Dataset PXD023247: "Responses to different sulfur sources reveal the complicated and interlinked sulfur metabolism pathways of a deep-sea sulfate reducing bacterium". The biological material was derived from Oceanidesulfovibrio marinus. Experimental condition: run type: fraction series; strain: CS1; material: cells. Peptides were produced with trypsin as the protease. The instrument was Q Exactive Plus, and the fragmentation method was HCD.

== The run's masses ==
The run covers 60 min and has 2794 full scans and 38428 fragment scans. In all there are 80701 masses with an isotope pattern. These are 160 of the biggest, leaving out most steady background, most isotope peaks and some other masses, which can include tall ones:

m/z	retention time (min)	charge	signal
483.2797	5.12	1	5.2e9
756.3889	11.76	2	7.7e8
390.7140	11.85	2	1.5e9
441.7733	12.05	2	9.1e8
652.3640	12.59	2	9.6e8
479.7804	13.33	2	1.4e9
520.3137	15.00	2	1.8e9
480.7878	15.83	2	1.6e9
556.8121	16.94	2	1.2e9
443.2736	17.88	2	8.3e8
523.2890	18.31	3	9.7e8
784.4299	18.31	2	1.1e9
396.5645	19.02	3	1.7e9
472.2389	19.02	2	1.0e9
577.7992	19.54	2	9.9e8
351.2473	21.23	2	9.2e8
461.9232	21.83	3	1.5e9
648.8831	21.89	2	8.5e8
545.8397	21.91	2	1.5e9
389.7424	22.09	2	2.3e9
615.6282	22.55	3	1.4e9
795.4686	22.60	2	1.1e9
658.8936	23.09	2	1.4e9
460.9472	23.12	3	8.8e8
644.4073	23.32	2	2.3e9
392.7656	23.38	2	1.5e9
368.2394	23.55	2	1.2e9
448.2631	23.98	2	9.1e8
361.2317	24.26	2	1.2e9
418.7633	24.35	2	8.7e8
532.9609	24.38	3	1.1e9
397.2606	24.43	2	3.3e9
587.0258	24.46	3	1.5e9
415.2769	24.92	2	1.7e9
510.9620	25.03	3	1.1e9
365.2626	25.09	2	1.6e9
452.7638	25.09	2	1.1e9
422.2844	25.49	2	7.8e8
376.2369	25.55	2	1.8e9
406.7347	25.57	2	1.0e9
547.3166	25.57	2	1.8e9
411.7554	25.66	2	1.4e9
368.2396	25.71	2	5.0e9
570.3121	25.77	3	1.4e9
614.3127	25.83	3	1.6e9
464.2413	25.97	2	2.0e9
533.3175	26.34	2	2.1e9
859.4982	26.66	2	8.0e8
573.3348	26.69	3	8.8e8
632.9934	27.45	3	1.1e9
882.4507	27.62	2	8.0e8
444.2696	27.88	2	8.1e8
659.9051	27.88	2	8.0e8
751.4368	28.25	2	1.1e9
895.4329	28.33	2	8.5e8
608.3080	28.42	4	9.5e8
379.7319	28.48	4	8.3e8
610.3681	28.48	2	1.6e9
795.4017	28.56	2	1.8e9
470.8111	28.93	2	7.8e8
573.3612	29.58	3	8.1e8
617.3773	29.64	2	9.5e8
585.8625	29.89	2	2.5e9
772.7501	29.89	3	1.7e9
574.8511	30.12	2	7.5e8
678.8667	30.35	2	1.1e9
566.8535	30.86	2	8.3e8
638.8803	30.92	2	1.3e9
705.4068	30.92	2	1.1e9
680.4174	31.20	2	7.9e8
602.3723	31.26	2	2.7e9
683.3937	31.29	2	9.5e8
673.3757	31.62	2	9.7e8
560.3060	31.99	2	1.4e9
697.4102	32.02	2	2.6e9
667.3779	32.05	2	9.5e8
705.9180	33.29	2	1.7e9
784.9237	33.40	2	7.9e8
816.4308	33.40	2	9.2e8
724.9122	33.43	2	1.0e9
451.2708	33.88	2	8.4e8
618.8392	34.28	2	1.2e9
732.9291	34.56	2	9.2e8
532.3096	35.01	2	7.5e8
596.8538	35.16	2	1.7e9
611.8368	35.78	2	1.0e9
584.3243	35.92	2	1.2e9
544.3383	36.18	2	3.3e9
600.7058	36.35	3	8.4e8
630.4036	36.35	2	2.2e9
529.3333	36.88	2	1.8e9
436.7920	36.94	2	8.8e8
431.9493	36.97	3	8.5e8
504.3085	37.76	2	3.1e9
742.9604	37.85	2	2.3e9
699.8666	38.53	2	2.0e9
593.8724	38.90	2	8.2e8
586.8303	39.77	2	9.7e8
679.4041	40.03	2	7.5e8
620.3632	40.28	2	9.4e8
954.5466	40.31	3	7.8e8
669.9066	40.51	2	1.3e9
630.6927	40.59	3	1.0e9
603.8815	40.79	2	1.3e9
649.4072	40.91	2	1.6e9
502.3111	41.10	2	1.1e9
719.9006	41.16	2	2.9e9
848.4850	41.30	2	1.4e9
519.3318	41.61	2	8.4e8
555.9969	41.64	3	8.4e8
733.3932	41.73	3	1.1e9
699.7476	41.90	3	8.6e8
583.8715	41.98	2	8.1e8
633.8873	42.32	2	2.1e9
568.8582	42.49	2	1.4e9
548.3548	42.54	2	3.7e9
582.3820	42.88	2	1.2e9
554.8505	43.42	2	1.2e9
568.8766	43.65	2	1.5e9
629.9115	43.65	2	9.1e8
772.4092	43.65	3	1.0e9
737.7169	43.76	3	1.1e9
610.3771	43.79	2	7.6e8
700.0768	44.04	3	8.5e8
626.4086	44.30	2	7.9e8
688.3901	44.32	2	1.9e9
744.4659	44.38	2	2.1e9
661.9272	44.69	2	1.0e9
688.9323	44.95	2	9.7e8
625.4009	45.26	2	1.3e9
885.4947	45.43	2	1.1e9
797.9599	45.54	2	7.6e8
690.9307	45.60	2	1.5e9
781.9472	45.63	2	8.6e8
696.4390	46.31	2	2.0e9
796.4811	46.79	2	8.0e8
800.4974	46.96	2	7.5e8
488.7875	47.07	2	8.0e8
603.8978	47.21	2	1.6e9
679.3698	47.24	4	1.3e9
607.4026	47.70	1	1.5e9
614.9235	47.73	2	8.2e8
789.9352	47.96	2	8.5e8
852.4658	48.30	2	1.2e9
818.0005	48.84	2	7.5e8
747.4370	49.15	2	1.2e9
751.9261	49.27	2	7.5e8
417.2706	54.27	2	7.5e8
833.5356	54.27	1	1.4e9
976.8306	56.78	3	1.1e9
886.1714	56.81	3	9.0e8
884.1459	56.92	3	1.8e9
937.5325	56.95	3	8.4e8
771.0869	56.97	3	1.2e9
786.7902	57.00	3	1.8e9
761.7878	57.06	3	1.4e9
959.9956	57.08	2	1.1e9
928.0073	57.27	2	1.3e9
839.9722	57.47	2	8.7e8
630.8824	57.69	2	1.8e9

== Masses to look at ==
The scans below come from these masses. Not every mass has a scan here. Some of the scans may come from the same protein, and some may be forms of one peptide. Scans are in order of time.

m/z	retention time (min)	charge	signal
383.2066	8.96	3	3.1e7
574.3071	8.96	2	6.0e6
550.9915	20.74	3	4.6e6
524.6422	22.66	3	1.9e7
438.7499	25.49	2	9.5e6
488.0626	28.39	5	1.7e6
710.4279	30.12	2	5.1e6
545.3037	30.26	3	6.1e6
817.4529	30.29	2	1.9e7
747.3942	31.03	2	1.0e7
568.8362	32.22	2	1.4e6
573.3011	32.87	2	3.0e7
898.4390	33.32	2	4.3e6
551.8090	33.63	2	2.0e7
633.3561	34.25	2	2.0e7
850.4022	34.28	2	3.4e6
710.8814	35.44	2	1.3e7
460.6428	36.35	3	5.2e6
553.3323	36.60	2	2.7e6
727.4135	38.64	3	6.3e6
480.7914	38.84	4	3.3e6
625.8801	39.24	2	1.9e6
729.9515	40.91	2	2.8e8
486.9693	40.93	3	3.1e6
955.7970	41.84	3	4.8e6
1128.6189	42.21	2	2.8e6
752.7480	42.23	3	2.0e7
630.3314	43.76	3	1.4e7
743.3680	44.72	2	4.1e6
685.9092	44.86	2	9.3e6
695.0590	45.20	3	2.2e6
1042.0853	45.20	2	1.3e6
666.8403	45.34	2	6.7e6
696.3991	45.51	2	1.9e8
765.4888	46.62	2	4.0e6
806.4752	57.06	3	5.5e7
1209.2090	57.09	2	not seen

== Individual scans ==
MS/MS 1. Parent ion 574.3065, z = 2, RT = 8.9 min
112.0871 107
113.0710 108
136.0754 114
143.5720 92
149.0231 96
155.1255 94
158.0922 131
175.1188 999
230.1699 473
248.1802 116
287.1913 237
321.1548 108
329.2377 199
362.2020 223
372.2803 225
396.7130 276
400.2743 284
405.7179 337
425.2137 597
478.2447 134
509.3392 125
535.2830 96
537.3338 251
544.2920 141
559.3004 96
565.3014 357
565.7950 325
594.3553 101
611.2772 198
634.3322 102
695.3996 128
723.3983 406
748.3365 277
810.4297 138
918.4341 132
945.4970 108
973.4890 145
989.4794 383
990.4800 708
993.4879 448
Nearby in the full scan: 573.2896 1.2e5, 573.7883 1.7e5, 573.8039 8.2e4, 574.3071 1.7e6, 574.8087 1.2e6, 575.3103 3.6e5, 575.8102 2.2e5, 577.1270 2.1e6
Explained peaks: y1 = 175.1188, y3 = 425.2137, y5 = 611.2772, y6 = 748.3365, b1 = 287.1913, b2 = 400.2743, b3 = 537.3338, b4 = 594.3553, b5 = 723.3983, b5^2 = 362.2020, b6 = 810.4297, b6^2 = 405.7179, b7 = 973.4890, y1-17 = 158.0922, y2-17 = 321.1548, b6-18^2 = 396.7130, b7-18^2 = 478.2447, a2 = 372.2803, a3 = 509.3392, a5 = 695.3996, a7 = 945.4970, parent-18^2 = 565.3014, parent-17^2 = 565.7950, immonium R-17 = 112.0871, immonium Y = 136.0754, whole tag = 230.1699
Likeliest peptide: [TMT6plex]-GLHGESYR (0.99)

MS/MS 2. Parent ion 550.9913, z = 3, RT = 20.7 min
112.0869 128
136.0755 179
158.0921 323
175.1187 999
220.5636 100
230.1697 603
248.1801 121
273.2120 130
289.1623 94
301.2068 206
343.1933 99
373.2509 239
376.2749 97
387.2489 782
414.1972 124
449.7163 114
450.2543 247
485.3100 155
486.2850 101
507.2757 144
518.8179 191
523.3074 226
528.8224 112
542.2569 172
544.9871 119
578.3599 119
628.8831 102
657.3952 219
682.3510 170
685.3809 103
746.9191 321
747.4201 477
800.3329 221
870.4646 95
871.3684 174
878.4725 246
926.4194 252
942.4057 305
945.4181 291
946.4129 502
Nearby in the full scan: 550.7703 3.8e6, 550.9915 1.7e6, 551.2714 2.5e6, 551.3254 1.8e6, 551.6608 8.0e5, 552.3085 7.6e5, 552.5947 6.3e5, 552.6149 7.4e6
Explained peaks: y1 = 175.1187, y6 = 682.3510, y8 = 878.4725, b3^2 = 387.2489, b5^2 = 485.3100, b6^2 = 528.8224, b7^2 = 578.3599, b8^2 = 628.8831, b9^2 = 657.3952, y1-17 = 158.0921, parent-18^3 = 544.9871, immonium R-17 = 112.0869, immonium Y = 136.0755, whole tag = 230.1697
Likeliest peptide: [TMT6plex]-K[TMT6plex]GEPVSVTGYR (0.99)

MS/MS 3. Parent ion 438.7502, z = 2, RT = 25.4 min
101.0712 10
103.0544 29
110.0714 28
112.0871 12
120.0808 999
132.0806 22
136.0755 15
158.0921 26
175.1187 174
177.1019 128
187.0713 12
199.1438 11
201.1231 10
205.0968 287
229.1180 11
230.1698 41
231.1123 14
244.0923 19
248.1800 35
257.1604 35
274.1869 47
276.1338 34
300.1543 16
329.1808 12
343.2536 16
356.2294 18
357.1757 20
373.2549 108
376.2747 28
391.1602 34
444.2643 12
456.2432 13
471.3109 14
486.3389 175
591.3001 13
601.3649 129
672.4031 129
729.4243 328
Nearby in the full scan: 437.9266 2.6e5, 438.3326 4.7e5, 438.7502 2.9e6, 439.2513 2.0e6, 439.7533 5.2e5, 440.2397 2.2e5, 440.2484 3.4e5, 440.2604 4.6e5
Explained peaks: y1 = 175.1187, y2 = 274.1869, y3 = 373.2549, y4 = 486.3389, y5 = 601.3649, y6 = 672.4031, y7 = 729.4243, b2 = 205.0968, b3 = 276.1338, b4 = 391.1602, y1-17 = 158.0921, y2-17 = 257.1604, y3-17 = 356.2294, a2 = 177.1019, internal AD = 187.0713, internal VV = 199.1438, internal DI-28 = 201.1231, internal DI = 229.1180, internal GAD = 244.0923, internal ADI = 300.1543, internal GADI = 357.1757, immonium R-17 = 112.0871, immonium F = 120.0808
Likeliest peptide: FGADIVVR (0.99)

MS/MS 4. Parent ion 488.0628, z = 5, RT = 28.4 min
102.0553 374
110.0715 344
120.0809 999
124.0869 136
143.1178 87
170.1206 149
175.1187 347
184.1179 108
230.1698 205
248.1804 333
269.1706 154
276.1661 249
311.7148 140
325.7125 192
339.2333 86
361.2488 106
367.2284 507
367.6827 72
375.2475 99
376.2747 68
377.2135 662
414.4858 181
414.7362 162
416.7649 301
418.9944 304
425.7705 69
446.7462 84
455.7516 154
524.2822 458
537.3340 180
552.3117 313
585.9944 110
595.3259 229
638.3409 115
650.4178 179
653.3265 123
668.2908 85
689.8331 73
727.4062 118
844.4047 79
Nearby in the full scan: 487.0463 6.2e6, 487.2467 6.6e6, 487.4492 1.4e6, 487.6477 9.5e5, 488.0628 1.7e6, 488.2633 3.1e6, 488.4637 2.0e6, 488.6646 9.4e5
Explained peaks: y1 = 175.1187, y2 = 276.1661, y3 = 377.2135, y4 = 524.2822, y5 = 653.3265, y11^2 = 689.8331, y14^2 = 844.4047, b1 = 367.2284, b1^2 = 184.1179, b3 = 537.3340, b3^2 = 269.1706, b4 = 650.4178, b4^2 = 325.7125, b5^2 = 375.2475, b6^2 = 425.7705, b13^3 = 552.3117, b14^3 = 595.3259, b15^3 = 638.3409, b6-18^2 = 416.7649, a1 = 339.2333, immonium E = 102.0553, immonium H = 110.0715, immonium F = 120.0809, whole tag = 230.1698
Likeliest peptide: [TMT6plex]-HLGLVTAHDRPLDEEFTTR (0.99)

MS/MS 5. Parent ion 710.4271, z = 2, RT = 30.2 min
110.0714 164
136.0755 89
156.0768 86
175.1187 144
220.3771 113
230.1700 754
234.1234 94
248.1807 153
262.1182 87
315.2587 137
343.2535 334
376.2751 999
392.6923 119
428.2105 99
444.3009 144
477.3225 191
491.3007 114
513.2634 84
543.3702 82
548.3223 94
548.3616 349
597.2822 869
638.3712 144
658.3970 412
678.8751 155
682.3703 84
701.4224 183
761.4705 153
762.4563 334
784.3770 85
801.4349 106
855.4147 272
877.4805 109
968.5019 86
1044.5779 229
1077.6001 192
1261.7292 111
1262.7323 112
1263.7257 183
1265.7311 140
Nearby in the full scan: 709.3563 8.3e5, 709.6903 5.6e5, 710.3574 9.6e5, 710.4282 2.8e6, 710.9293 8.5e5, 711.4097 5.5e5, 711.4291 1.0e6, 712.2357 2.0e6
Explained peaks: y1 = 376.2751, y2 = 491.3007, y5 = 762.4563, y6 = 877.4805, y8 = 1077.6001, b1 = 343.2535, b2 = 444.3009, b3 = 543.3702, b4 = 658.3970, b8 = 1044.5779, a1 = 315.2587, parent-18^2 = 701.4224, whole tag = 230.1700
Likeliest peptide: [TMT6plex]-ITVDTAVDK[TMT6plex] (0.45); else [TMT6plex]-ITDVTAVDK[TMT6plex] (0.30)

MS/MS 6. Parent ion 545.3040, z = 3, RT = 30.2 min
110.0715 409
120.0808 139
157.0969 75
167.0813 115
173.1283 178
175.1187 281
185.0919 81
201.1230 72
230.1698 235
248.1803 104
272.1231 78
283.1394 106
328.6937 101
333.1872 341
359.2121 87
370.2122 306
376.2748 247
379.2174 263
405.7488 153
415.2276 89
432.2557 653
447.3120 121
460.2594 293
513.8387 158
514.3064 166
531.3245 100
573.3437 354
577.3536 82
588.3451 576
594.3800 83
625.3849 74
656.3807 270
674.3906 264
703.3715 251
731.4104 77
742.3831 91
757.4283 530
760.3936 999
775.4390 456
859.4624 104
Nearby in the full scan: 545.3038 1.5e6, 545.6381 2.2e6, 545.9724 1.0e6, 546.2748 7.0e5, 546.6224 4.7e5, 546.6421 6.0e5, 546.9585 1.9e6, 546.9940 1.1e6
Explained peaks: y1 = 175.1187, y3 = 333.1872, y4 = 432.2557, y5 = 531.3245, y6 = 588.3451, y7 = 703.3715, y8 = 760.3936, y9 = 859.4624, b1 = 359.2121, b2 = 460.2594, b3 = 573.3437, b4 = 674.3906, b5 = 775.4390, y4-17 = 415.2276, y8-18 = 742.3831, b4-18 = 656.3807, b5-18 = 757.4283, internal VG = 157.0969, internal TV-28 = 173.1283, internal TV = 201.1230, internal VGN[Deamidated] = 272.1231, whole tag = 230.1698
Likeliest peptide: [TMT6plex]-ETLTTVGN[Deamidated]GVVGTR (0.99)

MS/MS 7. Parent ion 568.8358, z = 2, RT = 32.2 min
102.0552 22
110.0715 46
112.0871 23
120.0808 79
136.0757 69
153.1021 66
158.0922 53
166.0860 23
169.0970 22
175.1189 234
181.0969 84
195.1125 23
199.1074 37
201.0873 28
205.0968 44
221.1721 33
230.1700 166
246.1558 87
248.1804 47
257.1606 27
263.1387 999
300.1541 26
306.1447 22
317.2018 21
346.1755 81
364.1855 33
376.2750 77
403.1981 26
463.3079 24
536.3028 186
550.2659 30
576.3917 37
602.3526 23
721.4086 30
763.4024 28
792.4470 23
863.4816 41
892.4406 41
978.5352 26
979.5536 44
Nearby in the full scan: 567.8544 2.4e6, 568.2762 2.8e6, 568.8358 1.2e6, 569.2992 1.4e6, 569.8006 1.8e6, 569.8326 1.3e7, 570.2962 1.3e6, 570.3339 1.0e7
Explained peaks: y1 = 175.1189, b1 = 317.2018, b5 = 721.4086, b6 = 792.4470, b7 = 863.4816, y1-17 = 158.0922, y2-17 = 257.1606, immonium R-17 = 112.0871, immonium F = 120.0808, whole tag = 230.1700
Likeliest peptide: [TMT6plex]-SAVSFAAVR (0.99)

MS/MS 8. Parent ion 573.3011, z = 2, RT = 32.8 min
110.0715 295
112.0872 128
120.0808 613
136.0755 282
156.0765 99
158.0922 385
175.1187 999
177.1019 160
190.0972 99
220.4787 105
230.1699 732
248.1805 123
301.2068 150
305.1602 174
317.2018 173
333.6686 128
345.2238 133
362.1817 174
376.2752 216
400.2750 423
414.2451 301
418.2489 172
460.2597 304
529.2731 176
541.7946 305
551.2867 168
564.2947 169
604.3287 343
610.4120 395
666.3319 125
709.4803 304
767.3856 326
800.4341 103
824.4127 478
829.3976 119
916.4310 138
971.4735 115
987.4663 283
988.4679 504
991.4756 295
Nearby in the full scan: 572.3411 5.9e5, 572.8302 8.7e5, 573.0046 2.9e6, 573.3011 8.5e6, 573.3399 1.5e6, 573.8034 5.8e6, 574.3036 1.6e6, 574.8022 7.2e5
Explained peaks: y1 = 175.1187, y6 = 829.3976, b1 = 317.2018, b2 = 418.2489, b3 = 604.3287, b4 = 767.3856, b5 = 824.4127, b6 = 971.4735, y1-17 = 158.0922, y2-17 = 305.1602, y3-17 = 362.1817, parent-18^2 = 564.2947, immonium R-17 = 112.0872, immonium F = 120.0808, immonium Y = 136.0755, whole tag = 230.1699
Likeliest peptide: [TMT6plex]-STWYGFR (0.99)

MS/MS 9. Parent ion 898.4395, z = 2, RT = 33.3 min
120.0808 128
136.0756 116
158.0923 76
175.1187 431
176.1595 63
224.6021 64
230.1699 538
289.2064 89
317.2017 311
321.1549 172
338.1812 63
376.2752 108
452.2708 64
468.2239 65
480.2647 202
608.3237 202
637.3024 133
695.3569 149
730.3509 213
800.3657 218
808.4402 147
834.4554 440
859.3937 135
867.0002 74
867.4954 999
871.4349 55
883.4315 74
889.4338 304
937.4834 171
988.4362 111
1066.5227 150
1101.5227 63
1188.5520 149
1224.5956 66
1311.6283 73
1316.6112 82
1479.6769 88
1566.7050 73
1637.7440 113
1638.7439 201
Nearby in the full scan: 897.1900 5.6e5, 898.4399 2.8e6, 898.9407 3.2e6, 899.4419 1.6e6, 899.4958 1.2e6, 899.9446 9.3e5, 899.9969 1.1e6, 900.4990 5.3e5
Explained peaks: y1 = 175.1187, y2 = 338.1812, y6 = 730.3509, y7 = 859.3937, y8 = 988.4362, y9 = 1101.5227, y10 = 1188.5520, y11 = 1316.6112, y12 = 1479.6769, b1 = 317.2017, b2 = 480.2647, b3 = 608.3237, b4 = 695.3569, b5 = 808.4402, b6 = 937.4834, b7 = 1066.5227, b9 = 1224.5956, b10 = 1311.6283, y1-17 = 158.0923, y2-17 = 321.1549, y3-17 = 468.2239, a1 = 289.2064, a2 = 452.2708, parent-18^2 = 889.4338, immonium F = 120.0808, immonium Y = 136.0756, whole tag = 230.1699
Likeliest peptide: [TMT6plex]-SYQSIEESASFYR (0.99)

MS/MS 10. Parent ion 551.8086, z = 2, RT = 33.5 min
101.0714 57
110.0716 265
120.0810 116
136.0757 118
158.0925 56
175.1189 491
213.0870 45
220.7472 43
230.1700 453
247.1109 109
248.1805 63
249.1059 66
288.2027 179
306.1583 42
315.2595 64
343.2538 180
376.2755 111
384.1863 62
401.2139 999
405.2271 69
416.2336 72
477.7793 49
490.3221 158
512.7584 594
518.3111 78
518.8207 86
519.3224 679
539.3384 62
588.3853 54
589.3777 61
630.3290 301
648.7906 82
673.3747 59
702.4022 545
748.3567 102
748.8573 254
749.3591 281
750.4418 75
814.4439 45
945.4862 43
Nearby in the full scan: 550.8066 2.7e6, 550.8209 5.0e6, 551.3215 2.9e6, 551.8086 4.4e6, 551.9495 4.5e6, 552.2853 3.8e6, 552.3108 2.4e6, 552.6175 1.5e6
Explained peaks: y1 = 175.1189, y3 = 401.2139, b1 = 343.2538, b2 = 490.3221, b4 = 702.4022, y1-17 = 158.0925, y3-17 = 384.1863, a1 = 315.2595, immonium F = 120.0810, whole tag = 230.1700
Likeliest peptide: [TMT6plex]-LFPDPER (0.90)

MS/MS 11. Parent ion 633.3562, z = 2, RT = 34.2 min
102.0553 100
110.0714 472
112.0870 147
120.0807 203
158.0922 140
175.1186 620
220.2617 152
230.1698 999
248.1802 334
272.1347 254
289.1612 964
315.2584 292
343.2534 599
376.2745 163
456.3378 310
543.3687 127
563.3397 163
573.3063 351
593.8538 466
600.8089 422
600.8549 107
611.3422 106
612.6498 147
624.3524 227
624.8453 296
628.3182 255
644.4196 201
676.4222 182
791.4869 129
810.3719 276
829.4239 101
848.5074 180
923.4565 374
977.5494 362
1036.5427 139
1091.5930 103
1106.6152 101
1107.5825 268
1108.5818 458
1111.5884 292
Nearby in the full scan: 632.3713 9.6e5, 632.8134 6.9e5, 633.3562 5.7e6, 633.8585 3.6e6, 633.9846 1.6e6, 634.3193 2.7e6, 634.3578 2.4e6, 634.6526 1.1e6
Explained peaks: y1 = 175.1186, y2 = 289.1612, y7 = 810.3719, y8 = 923.4565, b1 = 343.2534, b2 = 456.3378, b3 = 543.3687, b4 = 644.4196, b5 = 791.4869, b6 = 848.5074, b7 = 977.5494, b8 = 1091.5930, y1-17 = 158.0922, y2-17 = 272.1347, a1 = 315.2584, parent-18^2 = 624.3524, parent-17^2 = 624.8453, immonium E = 102.0553, immonium R-17 = 112.0870, immonium F = 120.0807, whole tag = 230.1698
Likeliest peptide: [TMT6plex]-LISTFGENR (0.99)

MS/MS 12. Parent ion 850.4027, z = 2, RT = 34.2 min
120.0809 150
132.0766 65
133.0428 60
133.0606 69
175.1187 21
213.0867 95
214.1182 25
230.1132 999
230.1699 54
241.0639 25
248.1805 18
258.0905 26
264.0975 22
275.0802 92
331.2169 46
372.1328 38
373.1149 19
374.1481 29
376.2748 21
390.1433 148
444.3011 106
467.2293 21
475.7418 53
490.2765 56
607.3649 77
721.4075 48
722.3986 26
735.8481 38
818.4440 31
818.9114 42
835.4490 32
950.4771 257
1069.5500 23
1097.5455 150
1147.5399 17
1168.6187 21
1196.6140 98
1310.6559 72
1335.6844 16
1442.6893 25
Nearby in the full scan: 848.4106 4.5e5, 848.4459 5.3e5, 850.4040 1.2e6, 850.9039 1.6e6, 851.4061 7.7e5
Explained peaks: y1 = 133.0606, y2 = 230.1132, y3 = 390.1433, b1 = 331.2169, b2 = 444.3011, b3 = 607.3649, b4 = 721.4075, b5 = 835.4490, b6 = 950.4771, b7 = 1097.5455, b8 = 1196.6140, b9 = 1310.6559, y2-17 = 213.0867, y3-18 = 372.1328, y3-17 = 373.1149, a7 = 1069.5500, a8 = 1168.6187, internal VN = 214.1182, internal C[Carbamidomethyl]P = 258.0905, internal NC[Carbamidomethyl] = 275.0802, internal VNC[Carbamidomethyl] = 374.1481, immonium F = 120.0809, immonium C(cam) = 133.0428, whole tag = 230.1699
Likeliest peptide: [TMT6plex]-TIYNNDFVNC[Carbamidomethyl]PN (0.99)

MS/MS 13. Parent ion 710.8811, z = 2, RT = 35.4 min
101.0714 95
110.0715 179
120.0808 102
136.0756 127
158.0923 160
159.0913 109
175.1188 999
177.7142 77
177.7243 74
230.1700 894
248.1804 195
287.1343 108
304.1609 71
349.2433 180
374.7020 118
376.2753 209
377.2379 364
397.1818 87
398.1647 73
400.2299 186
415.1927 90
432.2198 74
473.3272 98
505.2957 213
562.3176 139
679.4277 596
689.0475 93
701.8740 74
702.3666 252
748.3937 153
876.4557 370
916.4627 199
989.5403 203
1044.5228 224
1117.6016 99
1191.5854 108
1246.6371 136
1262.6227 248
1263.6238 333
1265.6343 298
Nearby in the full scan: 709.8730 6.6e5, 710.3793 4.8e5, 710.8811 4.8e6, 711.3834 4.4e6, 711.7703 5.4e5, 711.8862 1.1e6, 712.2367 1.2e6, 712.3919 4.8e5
Explained peaks: y1 = 175.1188, y2 = 304.1609, y3 = 432.2198, y7 = 916.4627, y8 = 1044.5228, b1 = 377.2379, b2 = 505.2957, b3 = 562.3176, b4 = 748.3937, b5 = 876.4557, b6 = 989.5403, b7 = 1117.6016, b8 = 1246.6371, y1-17 = 158.0923, y2-17 = 287.1343, y3-17 = 415.1927, a1 = 349.2433, parent-18^2 = 701.8740, parent-17^2 = 702.3666, immonium Q = 101.0714, immonium F = 120.0808, immonium W = 159.0913, whole tag = 230.1700
Likeliest peptide: [TMT6plex]-FQGWQIQER (0.99)

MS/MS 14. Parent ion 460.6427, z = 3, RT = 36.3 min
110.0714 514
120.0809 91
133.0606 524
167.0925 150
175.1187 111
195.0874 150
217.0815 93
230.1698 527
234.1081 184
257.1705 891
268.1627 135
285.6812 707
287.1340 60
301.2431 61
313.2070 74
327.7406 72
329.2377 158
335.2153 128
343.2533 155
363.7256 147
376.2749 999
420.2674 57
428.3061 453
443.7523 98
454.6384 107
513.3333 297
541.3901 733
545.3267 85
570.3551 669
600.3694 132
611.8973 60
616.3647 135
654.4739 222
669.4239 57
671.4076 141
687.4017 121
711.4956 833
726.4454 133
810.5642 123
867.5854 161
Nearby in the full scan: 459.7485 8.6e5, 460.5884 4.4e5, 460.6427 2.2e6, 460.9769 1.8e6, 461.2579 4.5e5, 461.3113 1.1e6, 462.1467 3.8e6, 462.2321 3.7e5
Explained peaks: y1 = 376.2749, y2 = 513.3333, y2^2 = 257.1705, y3 = 570.3551, y3^2 = 285.6812, y4 = 669.4239, y4^2 = 335.2153, y5 = 726.4454, y5^2 = 363.7256, y6^2 = 420.2674, b1 = 329.2377, b2 = 428.3061, b3 = 541.3901, b4 = 654.4739, b5 = 711.4956, b6 = 810.5642, b7 = 867.5854, a1 = 301.2431, parent-18^3 = 454.6384, internal GH-28 = 167.0925, internal GH = 195.0874, immonium H = 110.0714, whole tag = 230.1698
Likeliest peptide: [TMT6plex]-VVILGVGHK[TMT6plex] (0.99)

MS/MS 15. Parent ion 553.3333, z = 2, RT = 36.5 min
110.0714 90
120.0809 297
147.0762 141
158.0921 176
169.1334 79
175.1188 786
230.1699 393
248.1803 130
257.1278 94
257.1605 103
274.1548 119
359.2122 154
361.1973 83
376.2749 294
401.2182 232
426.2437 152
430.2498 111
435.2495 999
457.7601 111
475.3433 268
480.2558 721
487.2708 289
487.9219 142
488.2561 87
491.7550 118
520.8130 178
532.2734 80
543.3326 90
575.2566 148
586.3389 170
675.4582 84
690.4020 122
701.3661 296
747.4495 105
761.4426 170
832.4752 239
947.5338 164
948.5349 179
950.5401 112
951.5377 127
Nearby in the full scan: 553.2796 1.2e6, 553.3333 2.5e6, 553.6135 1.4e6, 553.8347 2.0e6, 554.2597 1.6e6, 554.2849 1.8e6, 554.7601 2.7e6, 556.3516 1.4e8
Explained peaks: y1 = 175.1188, y7 = 747.4495, b1 = 359.2122, b2 = 430.2498, b3 = 543.3326, b4 = 690.4020, b5 = 761.4426, b6 = 832.4752, y1-17 = 158.0921, y2-17 = 257.1605, immonium F = 120.0809, whole tag = 230.1699
Likeliest peptide: [TMT6plex]-EALFAAVR (0.99)

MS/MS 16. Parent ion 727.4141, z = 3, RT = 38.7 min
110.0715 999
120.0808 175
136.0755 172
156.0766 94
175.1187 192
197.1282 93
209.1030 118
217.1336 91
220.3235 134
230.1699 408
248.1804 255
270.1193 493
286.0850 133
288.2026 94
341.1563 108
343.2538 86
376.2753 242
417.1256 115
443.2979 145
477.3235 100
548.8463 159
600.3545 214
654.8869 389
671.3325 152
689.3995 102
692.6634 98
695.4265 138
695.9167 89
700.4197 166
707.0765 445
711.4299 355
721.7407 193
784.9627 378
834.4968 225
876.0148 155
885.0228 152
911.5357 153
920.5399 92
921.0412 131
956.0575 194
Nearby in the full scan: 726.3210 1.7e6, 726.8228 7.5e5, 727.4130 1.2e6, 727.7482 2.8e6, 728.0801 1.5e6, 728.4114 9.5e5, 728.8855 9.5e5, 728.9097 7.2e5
Explained peaks: y2 = 270.1193, y3 = 341.1563, b1 = 343.2538, b4^2 = 443.2979, b6^2 = 548.8463, b8^2 = 654.8869, b9^2 = 711.4299, b10^2 = 784.9627, b11^2 = 834.4968, b12^2 = 885.0228, b13^2 = 920.5399, b14^2 = 956.0575, b12-18^2 = 876.0148, b13-18^2 = 911.5357, parent-17^3 = 721.7407, internal AH = 209.1030, immonium H = 110.0715, immonium F = 120.0808, whole tag = 230.1699, b13^2 13C = 921.0412
Likeliest peptide: [TMT6plex]-LQGK[TMT6plex]PNPDIFVTAAHN (0.99)

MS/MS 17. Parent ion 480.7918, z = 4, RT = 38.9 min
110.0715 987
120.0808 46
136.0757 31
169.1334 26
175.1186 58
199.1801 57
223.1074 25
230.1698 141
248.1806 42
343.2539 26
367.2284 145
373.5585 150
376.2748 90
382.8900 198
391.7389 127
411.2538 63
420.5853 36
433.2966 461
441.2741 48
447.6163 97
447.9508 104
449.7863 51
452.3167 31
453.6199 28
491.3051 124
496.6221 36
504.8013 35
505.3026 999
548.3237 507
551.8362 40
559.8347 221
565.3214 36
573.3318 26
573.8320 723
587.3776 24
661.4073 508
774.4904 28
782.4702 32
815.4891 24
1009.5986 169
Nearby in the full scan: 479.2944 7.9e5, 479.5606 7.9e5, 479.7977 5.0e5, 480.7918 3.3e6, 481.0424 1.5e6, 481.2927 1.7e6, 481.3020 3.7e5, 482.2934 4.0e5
Explained peaks: y1 = 376.2748, y2 = 433.2966, y3 = 548.3237, y4 = 661.4073, y5 = 774.4904, b1 = 343.2539, b5 = 782.4702, b5^2 = 391.7389, b6^2 = 441.2741, b7 = 1009.5986, b7^2 = 505.3026, b8^2 = 573.8320, b8^3 = 382.8900, b9^3 = 420.5853, b11^3 = 496.6221, b8-17^2 = 565.3214, immonium H = 110.0715, whole tag = 230.1698
Likeliest peptide: [TMT6plex]-LRPADVQHILDGK[TMT6plex] (0.99)

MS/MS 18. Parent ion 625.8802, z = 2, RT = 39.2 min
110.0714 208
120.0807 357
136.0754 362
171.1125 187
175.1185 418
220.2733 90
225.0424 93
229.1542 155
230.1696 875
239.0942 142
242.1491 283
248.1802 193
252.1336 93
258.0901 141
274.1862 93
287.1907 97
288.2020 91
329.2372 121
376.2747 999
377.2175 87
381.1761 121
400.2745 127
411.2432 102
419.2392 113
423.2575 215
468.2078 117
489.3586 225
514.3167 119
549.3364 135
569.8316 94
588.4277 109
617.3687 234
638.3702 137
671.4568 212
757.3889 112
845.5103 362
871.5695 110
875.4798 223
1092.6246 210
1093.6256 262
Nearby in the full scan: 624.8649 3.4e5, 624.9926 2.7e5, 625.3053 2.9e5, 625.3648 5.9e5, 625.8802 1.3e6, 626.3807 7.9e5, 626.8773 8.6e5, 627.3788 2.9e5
Explained peaks: y1 = 376.2747, y3 = 638.3702, b1 = 287.1907, b2 = 400.2745, b3 = 514.3167, b6 = 875.4798, parent-17^2 = 617.3687, immonium F = 120.0807, whole tag = 230.1696
Likeliest peptide: [TMT6plex]-GLNVFDK[TMT6plex] (0.95)

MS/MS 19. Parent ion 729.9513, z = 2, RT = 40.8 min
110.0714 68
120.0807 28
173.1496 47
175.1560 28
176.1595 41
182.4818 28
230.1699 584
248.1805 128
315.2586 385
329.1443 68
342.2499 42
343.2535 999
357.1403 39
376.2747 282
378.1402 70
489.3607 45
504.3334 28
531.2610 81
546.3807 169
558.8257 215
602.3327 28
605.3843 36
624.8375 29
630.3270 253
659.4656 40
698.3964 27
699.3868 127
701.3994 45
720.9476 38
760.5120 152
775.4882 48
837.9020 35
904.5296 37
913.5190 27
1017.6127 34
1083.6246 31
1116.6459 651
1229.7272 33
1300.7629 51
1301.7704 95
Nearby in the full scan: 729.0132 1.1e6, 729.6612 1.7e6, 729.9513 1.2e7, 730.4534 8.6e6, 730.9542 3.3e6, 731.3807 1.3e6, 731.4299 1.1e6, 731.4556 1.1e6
Explained peaks: y1 = 376.2747, y2 = 489.3607, y3 = 546.3807, y4 = 659.4656, y5 = 760.5120, y9 = 1116.6459, y9^2 = 558.8257, b1 = 343.2535, b5 = 699.3868, b7 = 913.5190, b9 = 1083.6246, a1 = 315.2586, parent-18^2 = 720.9476, internal PGSD = 357.1403, whole tag = 230.1699
Likeliest peptide: [TMT6plex]-LPGSDTLGLK[TMT6plex] (0.99)

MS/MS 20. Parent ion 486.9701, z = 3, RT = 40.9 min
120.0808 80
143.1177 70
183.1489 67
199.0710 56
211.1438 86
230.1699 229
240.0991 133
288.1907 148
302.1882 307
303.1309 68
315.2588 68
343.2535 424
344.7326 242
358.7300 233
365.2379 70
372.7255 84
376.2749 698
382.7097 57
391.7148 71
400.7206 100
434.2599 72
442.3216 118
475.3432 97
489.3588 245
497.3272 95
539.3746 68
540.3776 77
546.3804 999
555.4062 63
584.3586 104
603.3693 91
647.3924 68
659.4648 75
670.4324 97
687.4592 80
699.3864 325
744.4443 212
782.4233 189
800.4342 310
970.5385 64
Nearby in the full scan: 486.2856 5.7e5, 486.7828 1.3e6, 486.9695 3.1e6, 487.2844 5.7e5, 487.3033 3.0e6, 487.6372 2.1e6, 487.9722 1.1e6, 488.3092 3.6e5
The same neutral mass as scan 19, at another charge and at about the same time. Shared peaks include that scan's b1, b5, y1, y2, y3 and y4.
Explained peaks: y1 = 376.2749, y2 = 489.3588, y3 = 546.3804, y4 = 659.4648, b1 = 343.2535, b3 = 497.3272, b4 = 584.3586, b5 = 699.3864, b6 = 800.4342, b8 = 970.5385, b6-18 = 782.4233, a1 = 315.2588, whole tag = 230.1699
Likeliest peptide: [TMT6plex]-LPGSDTLGLK[TMT6plex] (0.99)

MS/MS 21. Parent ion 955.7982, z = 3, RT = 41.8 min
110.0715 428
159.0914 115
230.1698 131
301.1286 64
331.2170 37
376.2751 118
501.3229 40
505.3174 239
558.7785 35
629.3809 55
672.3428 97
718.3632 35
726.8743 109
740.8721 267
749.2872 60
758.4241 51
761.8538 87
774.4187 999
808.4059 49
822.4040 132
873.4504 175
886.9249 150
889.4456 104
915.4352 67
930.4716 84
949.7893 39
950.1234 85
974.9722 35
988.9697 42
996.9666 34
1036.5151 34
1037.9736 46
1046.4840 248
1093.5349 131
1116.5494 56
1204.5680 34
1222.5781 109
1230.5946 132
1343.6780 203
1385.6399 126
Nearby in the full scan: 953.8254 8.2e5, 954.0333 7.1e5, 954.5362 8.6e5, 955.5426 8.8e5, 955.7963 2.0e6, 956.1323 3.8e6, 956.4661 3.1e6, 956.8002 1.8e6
Explained peaks: y1 = 376.2751, y2 = 505.3174, y5 = 774.4187, y6 = 889.4456, y7 = 1036.5151, y8 = 1093.5349, y9 = 1222.5781, y10 = 1385.6399, y11^2 = 761.8538, y15^2 = 996.9666, b1 = 331.2170, b3 = 501.3229, b4 = 629.3809, b5 = 758.4241, b6 = 873.4504, b7 = 930.4716, b8 = 1116.5494, b9 = 1230.5946, b10 = 1343.6780, b11^2 = 740.8721, b12^2 = 822.4040, b13^2 = 886.9249, b14^2 = 915.4352, b15^2 = 988.9697, b16^2 = 1046.4840, y9-18 = 1204.5680, b16-17^2 = 1037.9736, parent-18^3 = 949.7893, parent-17^3 = 950.1234, internal WN = 301.1286, immonium H = 110.0715, immonium W = 159.0914, whole tag = 230.1698
Likeliest peptide: [TMT6plex]-TGLQEDGWNLHYEGFDPGDEK[TMT6plex] (0.99)

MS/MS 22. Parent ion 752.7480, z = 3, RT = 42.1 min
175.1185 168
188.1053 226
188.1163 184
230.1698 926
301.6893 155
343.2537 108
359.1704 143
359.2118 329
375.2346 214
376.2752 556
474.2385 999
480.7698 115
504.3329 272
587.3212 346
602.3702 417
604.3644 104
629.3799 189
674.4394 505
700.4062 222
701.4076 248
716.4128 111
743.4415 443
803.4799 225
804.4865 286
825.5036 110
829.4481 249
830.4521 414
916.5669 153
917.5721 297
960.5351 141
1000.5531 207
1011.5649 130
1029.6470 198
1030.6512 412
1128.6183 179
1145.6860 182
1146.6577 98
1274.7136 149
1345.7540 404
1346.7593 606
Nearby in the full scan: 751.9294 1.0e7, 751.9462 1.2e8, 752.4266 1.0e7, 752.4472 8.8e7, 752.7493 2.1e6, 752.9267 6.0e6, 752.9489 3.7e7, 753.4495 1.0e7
Explained peaks: y1 = 376.2752, y3 = 602.3702, y3^2 = 301.6893, y4 = 716.4128, y6 = 960.5351, y6^2 = 480.7698, b4 = 629.3799, b6 = 825.5036, b8 = 1011.5649, parent^2 = 1128.6183, whole tag = 230.1698
Likeliest peptide: [TMT6plex]-QGLTPVGEVGEPFNPEK[TMT6plex] (0.90)
Probable second peptide in the scan: [TMT6plex]-EDILEGLQK[TMT6plex] (2+, m/z 751.95): b2 = 474.2385, y2 = 504.3329, b3 = 587.3212, y4 = 674.4394, b4 = 700.4062, y5 = 803.4799, b5 = 829.4481, y6 = 916.5669, y7 = 1029.6470

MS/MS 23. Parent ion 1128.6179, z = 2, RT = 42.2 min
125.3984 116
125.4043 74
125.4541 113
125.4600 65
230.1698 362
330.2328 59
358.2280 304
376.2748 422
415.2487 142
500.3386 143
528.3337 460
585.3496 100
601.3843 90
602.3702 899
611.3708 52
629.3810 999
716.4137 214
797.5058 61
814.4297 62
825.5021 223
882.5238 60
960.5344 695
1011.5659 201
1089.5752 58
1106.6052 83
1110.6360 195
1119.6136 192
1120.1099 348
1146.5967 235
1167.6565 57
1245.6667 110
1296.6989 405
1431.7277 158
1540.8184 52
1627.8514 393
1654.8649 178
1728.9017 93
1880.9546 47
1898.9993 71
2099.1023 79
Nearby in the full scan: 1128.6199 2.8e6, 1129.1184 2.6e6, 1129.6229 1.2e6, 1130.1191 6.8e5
The same neutral mass as scan 22, at another charge and at about the same time. The peaks in common include that scan's b4, b6, b8, y1, y3, y4 and y6.
Explained peaks: y1 = 376.2748, y3 = 602.3702, y4 = 716.4137, y6 = 960.5344, y7 = 1089.5752, y8 = 1146.5967, y9 = 1245.6667, y11 = 1431.7277, y13 = 1627.8514, y13^2 = 814.4297, y14 = 1728.9017, y16 = 1898.9993, b1 = 358.2280, b2 = 415.2487, b3 = 528.3337, b4 = 629.3810, b6 = 825.5021, b7 = 882.5238, b8 = 1011.5659, b9 = 1110.6360, b10 = 1167.6565, b11 = 1296.6989, b13 = 1540.8184, b14 = 1654.8649, b16 = 1880.9546, y3-17 = 585.3496, b4-18 = 611.3708, a1 = 330.2328, a3 = 500.3386, a4 = 601.3843, a6 = 797.5058, parent-18^2 = 1119.6136, parent-17^2 = 1120.1099, whole tag = 230.1698
Likeliest peptide: [TMT6plex]-QGLTPVGEVGEPFNPEK[TMT6plex] (0.99)

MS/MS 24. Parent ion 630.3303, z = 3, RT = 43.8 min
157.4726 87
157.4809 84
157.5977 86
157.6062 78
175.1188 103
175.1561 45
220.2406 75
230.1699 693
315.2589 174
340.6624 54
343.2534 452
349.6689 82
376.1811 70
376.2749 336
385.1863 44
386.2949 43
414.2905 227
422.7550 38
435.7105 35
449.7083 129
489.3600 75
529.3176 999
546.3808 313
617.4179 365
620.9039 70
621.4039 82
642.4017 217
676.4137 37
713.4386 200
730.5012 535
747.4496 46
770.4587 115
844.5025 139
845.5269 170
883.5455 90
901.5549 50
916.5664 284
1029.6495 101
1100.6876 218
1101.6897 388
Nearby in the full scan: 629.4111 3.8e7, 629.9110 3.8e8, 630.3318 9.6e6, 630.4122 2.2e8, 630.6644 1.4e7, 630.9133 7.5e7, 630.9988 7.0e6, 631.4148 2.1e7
Explained peaks: y1 = 175.1188, y5 = 676.4137, y6 = 747.4496, y7 = 844.5025, y7^2 = 422.7550, b4^2 = 349.6689, b5^2 = 385.1863, b6^2 = 449.7083, b4-18^2 = 340.6624, b5-18^2 = 376.1811, whole tag = 230.1699
Likeliest peptide: [TMT6plex]-DEHSAEFPALFLQR (0.90)
Probable second peptide in the scan: [TMT6plex]-LADIAGLK[TMT6plex] (2+, m/z 629.91): y1 = 376.2749, b2 = 414.2905, y2 = 489.3600, b3 = 529.3176, y3 = 546.3808, y4 = 617.4179, b4 = 642.4017, b5 = 713.4386, y5 = 730.5012, b6 = 770.4587, y6 = 845.5269, b7 = 883.5455, y7 = 916.5664

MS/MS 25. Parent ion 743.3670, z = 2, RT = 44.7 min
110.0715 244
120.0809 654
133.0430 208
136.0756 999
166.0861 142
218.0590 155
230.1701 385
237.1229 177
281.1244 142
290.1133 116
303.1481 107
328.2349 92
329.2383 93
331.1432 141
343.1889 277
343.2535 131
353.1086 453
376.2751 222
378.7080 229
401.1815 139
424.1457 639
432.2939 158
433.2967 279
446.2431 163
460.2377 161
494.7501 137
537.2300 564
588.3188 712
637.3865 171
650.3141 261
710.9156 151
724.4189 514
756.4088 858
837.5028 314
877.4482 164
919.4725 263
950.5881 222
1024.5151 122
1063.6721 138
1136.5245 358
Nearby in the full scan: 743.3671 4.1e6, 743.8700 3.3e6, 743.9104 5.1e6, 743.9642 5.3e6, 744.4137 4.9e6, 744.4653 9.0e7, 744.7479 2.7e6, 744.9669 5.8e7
Explained peaks: y1 = 166.0861, y2 = 237.1229, b4 = 588.3188, b6 = 756.4088, b7 = 919.4725, b9 = 1136.5245, internal C[Carbamidomethyl]GI = 331.1432, immonium F = 120.0809, immonium C(cam) = 133.0430, immonium Y = 136.0756, whole tag = 230.1701
Likeliest peptide: [TMT6plex]-ETGAPAYC[Carbamidomethyl]GIAF (0.99)

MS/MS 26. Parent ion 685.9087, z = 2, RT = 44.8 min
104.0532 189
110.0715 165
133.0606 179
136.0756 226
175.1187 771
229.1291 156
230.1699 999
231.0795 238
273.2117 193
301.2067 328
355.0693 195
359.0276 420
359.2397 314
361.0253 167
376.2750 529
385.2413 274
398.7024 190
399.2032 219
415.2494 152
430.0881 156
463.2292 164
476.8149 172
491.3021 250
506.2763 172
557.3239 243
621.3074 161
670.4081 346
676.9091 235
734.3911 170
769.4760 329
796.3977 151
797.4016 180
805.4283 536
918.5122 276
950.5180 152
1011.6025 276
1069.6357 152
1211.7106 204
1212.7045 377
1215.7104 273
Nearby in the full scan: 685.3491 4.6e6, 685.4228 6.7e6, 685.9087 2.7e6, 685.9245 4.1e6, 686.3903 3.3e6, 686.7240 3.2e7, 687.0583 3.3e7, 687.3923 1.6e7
Explained peaks: y1 = 376.2750, b2 = 506.2763, parent-18^2 = 676.9091, whole tag = 230.1699
Likeliest peptide: [TMT6plex]-FEATGFLK[TMT6plex] (0.90)
Probable second peptide in the scan: [TMT6plex]-ANAAIVLEIAR (2+, m/z 685.42): y1 = 175.1187, y3 = 359.2397, b2 = 415.2494, b4 = 557.3239, b5 = 670.4081, b6 = 769.4760, b8 = 1011.6025, y10 = 1069.6357

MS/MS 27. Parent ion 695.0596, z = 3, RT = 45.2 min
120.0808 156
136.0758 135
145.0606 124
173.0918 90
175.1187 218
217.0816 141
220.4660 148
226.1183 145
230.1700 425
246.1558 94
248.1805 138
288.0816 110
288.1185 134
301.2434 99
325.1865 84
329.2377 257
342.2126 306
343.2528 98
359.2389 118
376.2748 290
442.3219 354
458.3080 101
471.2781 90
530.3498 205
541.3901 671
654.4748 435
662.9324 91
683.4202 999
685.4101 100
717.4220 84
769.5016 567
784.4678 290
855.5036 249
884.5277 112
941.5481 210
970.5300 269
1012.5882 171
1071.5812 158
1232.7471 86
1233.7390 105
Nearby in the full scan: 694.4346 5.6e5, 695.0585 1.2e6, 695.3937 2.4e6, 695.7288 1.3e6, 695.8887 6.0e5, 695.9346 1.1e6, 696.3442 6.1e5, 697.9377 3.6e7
Explained peaks: y1 = 175.1187, y2 = 246.1558, y3 = 359.2389, y4 = 458.3080, y6 = 683.4202, y6^2 = 342.2126, y7 = 784.4678, y8 = 855.5036, y9 = 970.5300, y10 = 1071.5812, b1 = 329.2377, b2 = 442.3219, b3 = 541.3901, b4 = 654.4748, b5 = 769.5016, b6 = 884.5277, b7 = 941.5481, b8 = 1012.5882, a1 = 301.2434, internal AT = 173.0918, internal TD = 217.0816, internal PQ = 226.1183, internal DN[Deamidated]G = 288.0816, internal ATD = 288.1185, internal PQV = 325.1865, whole tag = 230.1700
Likeliest peptide: [TMT6plex]-VIVLDN[Deamidated]GATDATPQVLAR (0.99)

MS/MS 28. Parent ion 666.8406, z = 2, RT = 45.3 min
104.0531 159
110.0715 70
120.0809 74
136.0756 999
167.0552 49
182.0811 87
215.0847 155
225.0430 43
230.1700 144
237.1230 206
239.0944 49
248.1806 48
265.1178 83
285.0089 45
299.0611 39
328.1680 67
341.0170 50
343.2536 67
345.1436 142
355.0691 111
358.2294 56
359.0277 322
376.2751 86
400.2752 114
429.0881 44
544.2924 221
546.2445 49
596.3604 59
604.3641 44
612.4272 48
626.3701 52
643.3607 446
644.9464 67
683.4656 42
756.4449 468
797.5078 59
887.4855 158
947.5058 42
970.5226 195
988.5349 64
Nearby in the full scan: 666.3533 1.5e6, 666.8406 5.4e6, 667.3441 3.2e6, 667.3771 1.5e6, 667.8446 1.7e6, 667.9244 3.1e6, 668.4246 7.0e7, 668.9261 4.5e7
Explained peaks: y1 = 182.0811, y2 = 345.1436, b1 = 358.2294, b3 = 544.2924, b4 = 643.3607, b5 = 756.4449, b6 = 887.4855, b7 = 988.5349, b7-18 = 970.5226, internal TY-28 = 237.1230, internal TY = 265.1178, immonium M = 104.0531, immonium Y = 136.0756, whole tag = 230.1700
Likeliest peptide: [TMT6plex]-QADVLMTYY (0.99)

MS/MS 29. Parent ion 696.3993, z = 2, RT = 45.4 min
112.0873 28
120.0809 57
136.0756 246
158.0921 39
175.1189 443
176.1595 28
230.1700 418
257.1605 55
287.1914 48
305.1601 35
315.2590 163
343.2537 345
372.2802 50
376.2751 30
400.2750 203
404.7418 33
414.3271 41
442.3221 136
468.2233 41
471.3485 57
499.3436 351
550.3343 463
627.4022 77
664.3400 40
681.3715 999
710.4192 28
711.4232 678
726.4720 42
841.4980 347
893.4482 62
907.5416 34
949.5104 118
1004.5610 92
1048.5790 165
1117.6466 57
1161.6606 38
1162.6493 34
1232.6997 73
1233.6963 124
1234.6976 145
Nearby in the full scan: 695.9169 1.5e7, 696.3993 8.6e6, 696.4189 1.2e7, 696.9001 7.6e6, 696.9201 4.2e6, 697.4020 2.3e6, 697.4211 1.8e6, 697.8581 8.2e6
Explained peaks: y1 = 175.1189, y5 = 681.3715, y7 = 893.4482, b1 = 287.1914, b2 = 400.2750, b3 = 499.3436, b5 = 711.4232, b7 = 907.5416, y1-17 = 158.0921, y2-17 = 305.1601, y3-17 = 468.2233, y5-17 = 664.3400, a2 = 372.2802, a3 = 471.3485, immonium R-17 = 112.0873, immonium F = 120.0809, immonium Y = 136.0756, whole tag = 230.1700
Likeliest peptide: [TMT6plex]-GLVPDPVYFR (0.99)
Probable second peptide in the scan: [TMT6plex]-LVGGAVDYLVR (2+, m/z 695.92): b2 = 442.3221, y4 = 550.3343, b5 = 627.4022, b6 = 726.4720, b7 = 841.4980, y9 = 949.5104, b8 = 1004.5610, y10 = 1048.5790, b9 = 1117.6466

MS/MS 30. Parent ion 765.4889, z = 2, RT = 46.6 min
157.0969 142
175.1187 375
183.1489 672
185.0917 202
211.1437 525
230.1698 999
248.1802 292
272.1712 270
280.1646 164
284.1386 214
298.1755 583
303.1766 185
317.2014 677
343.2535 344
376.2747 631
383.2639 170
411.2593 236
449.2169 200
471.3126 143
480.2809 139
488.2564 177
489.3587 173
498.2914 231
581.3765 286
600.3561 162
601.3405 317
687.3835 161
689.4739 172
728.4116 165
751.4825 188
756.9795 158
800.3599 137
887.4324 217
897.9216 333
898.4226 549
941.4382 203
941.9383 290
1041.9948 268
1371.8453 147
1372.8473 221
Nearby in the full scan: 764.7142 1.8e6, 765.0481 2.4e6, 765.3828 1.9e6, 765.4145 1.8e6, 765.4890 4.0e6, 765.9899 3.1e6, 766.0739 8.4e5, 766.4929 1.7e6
Explained peaks: y1 = 376.2747, y2 = 489.3587, y4 = 689.4739, b1 = 343.2535, b2 = 471.3126, b3 = 600.3561, b4 = 728.4116, parent-17^2 = 756.9795, whole tag = 230.1698
Likeliest peptide: [TMT6plex]-LQEQLSLLK[TMT6plex] (0.99)

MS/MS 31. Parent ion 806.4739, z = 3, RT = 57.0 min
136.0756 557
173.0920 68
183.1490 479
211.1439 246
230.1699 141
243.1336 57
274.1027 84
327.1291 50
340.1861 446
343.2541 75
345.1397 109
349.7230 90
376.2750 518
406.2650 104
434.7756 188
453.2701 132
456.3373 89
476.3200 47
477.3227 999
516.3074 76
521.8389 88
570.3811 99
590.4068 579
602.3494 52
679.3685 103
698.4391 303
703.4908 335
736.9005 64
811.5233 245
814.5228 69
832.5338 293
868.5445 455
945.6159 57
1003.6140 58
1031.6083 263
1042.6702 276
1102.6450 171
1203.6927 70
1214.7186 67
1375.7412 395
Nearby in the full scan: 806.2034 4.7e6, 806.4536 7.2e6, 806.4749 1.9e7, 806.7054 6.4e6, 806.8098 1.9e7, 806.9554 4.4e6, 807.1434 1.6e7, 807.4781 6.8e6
Explained peaks: y1 = 376.2750, y2 = 477.3227, y3 = 590.4068, y4 = 703.4908, y5 = 832.5338, y6 = 945.6159, y7 = 1042.6702, y7^2 = 521.8389, y9 = 1214.7186, b1 = 343.2541, b2 = 456.3373, b3 = 570.3811, b4 = 698.4391, b5 = 811.5233, b6 = 868.5445, b7 = 1031.6083, b8 = 1102.6450, b9 = 1203.6927, b11 = 1375.7412, y5-18 = 814.5228, a7 = 1003.6140, internal AT = 173.0920, internal PI-28 = 183.1490, internal PI = 211.1439, internal IE = 243.1336, internal TGD = 274.1027, internal PIE = 340.1861, internal ATGD = 345.1397, internal PIEL = 453.2701, immonium Y = 136.0756, whole tag = 230.1699
Likeliest peptide: [TMT6plex]-ILNQLGYATGDPIELLTK[TMT6plex] (0.99)

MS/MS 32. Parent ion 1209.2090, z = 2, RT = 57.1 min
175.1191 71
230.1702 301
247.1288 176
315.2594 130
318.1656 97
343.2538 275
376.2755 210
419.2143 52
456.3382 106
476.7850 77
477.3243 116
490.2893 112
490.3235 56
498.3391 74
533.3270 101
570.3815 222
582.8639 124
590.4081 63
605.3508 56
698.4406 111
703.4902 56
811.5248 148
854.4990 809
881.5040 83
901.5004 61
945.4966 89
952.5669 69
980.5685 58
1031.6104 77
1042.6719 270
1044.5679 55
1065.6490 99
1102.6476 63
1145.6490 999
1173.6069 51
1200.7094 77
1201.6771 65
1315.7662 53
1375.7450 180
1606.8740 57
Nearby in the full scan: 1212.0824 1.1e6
The same neutral mass as scan 31, in a different charge state and at about the same time. Shared peaks include scan 31's b7, b8, b11, y1, y2, y3, y4 and y7.
Explained peaks: y1 = 376.2755, y2 = 477.3243, y3 = 590.4081, y4 = 703.4902, y7 = 1042.6719, y10 = 1315.7662, b1 = 343.2538, b2 = 456.3382, b3 = 570.3815, b4 = 698.4406, b5 = 811.5248, b7 = 1031.6104, b8 = 1102.6476, b11 = 1375.7450, a1 = 315.2594, whole tag = 230.1702
Likeliest peptide: [TMT6plex]-ILNQLGYATGDPIELLTK[TMT6plex] (0.99)

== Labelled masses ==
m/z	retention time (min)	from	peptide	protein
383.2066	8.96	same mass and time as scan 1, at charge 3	[TMT6plex]-GLHGESYR	Beta-phosphoglucomutase (A0A6P1ZF19)
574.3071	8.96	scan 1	[TMT6plex]-GLHGESYR	Beta-phosphoglucomutase (A0A6P1ZF19)
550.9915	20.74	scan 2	[TMT6plex]-K[TMT6plex]GEPVSVTGYR	cbiA
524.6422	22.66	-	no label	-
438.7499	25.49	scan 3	FGADIVVR	Beta-phosphoglucomutase (A0A6P1ZF19)
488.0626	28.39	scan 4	[TMT6plex]-HLGLVTAHDRPLDEEFTTR	cbiA
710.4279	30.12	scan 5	[TMT6plex]-ITVDTAVDK[TMT6plex] (only a guess)	-
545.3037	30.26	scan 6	[TMT6plex]-ETLTTVGN[Deamidated]GVVGTR	Beta-phosphoglucomutase (A0A6P1ZF19)
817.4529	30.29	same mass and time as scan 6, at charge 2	[TMT6plex]-ETLTTVGN[Deamidated]GVVGTR	Beta-phosphoglucomutase (A0A6P1ZF19)
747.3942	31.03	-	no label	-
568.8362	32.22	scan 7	[TMT6plex]-SAVSFAAVR	amrB
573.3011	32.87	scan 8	[TMT6plex]-STWYGFR	Beta-phosphoglucomutase (A0A6P1ZF19)
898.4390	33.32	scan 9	[TMT6plex]-SYQSIEESASFYR	histidine kinase (A0ABX6NJK1)
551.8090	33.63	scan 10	[TMT6plex]-LFPDPER	amrB
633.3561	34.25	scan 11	[TMT6plex]-LISTFGENR	Glycosyltransferase family 2 protein (A0ABX6NBR4)
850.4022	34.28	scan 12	[TMT6plex]-TIYNNDFVNC[Carbamidomethyl]PN	Beta-phosphoglucomutase (A0A6P1ZF19)
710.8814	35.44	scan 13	[TMT6plex]-FQGWQIQER	truA
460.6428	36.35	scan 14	[TMT6plex]-VVILGVGHK[TMT6plex]	amrB
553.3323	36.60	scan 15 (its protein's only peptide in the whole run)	[TMT6plex]-EALFAAVR	C4-dicarboxylate ABC transporter permease (A0A6P1ZH75) (rests on one peptide)
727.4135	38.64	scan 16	[TMT6plex]-LQGK[TMT6plex]PNPDIFVTAAHN	Beta-phosphoglucomutase (A0A6P1ZF19)
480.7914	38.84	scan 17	[TMT6plex]-LRPADVQHILDGK[TMT6plex]	truA
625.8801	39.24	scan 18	[TMT6plex]-GLNVFDK[TMT6plex]	coaD
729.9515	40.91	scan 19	[TMT6plex]-LPGSDTLGLK[TMT6plex]	Beta-phosphoglucomutase (A0A6P1ZF19)
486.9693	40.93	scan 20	[TMT6plex]-LPGSDTLGLK[TMT6plex]	Beta-phosphoglucomutase (A0A6P1ZF19)
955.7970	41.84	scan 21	[TMT6plex]-TGLQEDGWNLHYEGFDPGDEK[TMT6plex]	Beta-phosphoglucomutase (A0A6P1ZF19)
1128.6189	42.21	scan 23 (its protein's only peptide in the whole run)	[TMT6plex]-QGLTPVGEVGEPFNPEK[TMT6plex]	grpE (rests on one peptide)
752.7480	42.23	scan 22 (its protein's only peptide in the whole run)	[TMT6plex]-QGLTPVGEVGEPFNPEK[TMT6plex]	grpE (rests on one peptide)
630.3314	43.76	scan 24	[TMT6plex]-DEHSAEFPALFLQR	amrB
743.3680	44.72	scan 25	[TMT6plex]-ETGAPAYC[Carbamidomethyl]GIAF	Glycosyltransferase family 2 protein (A0ABX6NBR4)
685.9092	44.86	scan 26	[TMT6plex]-FEATGFLK[TMT6plex]	truA
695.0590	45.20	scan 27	[TMT6plex]-VIVLDN[Deamidated]GATDATPQVLAR	Glycosyltransferase family 2 protein (A0ABX6NBR4)
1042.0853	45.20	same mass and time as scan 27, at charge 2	[TMT6plex]-VIVLDN[Deamidated]GATDATPQVLAR	Glycosyltransferase family 2 protein (A0ABX6NBR4)
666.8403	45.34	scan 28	[TMT6plex]-QADVLMTYY	Beta-phosphoglucomutase (A0A6P1ZF19)
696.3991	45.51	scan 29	[TMT6plex]-GLVPDPVYFR	coaD
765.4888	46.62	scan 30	[TMT6plex]-LQEQLSLLK[TMT6plex]	histidine kinase (A0ABX6NJK1)
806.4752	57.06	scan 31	[TMT6plex]-ILNQLGYATGDPIELLTK[TMT6plex]	Beta-phosphoglucomutase (A0A6P1ZF19)
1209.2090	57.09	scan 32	[TMT6plex]-ILNQLGYATGDPIELLTK[TMT6plex]	Beta-phosphoglucomutase (A0A6P1ZF19)

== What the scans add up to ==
- Scans 1, 3, 6, 8, 12, 16, 19, 20, 21, 28, 31 and 32: 10 peptides of Beta-phosphoglucomutase (DQK91_13155, A0A6P1ZF19). These scans cover residues 170-185, 229-236, 252-272, 275-288, 321-332, 601-608, 757-766, 875-883, 893-910 and 1014-1020 of its 1059 residues.
- Scans 2 and 4: 2 peptides of Cobyrinate a,c-diamide synthase (cbiA, A0ABX6NFC0). These scans cover residues 206-224 and 464-474 of its 511 residues.
- Scans 7, 10, 14 and 24: 4 peptides of AmmeMemoRadiSam system protein B (amrB, A0A6P1ZGF9). These scans cover residues 203-211, 258-278 and 416-424 of its 428 residues.
- Scans 9 and 30: 2 peptides of histidine kinase (E8L03_15280, A0ABX6NJK1). These scans cover residues 168-176 and 374-386 of its 803 residues.
- Scans 11, 25 and 27: 3 peptides of Glycosyltransferase family 2 protein (E8L03_01165, A0ABX6NBR4). These scans cover residues 129-140, 289-306 and 547-555 of its 555 residues.
- Scans 13, 17 and 26: 3 peptides of tRNA pseudouridine synthase A (truA, A0A6P1ZJW7). These scans cover residues 15-23, 209-216 and 234-246 of its 270 residues.
- Scans 18 and 29: 2 peptides of Phosphopantetheine adenylyltransferase (coaD, A0A6P1ZIC6). These scans cover residues 28-34 and 147-156 of its 172 residues.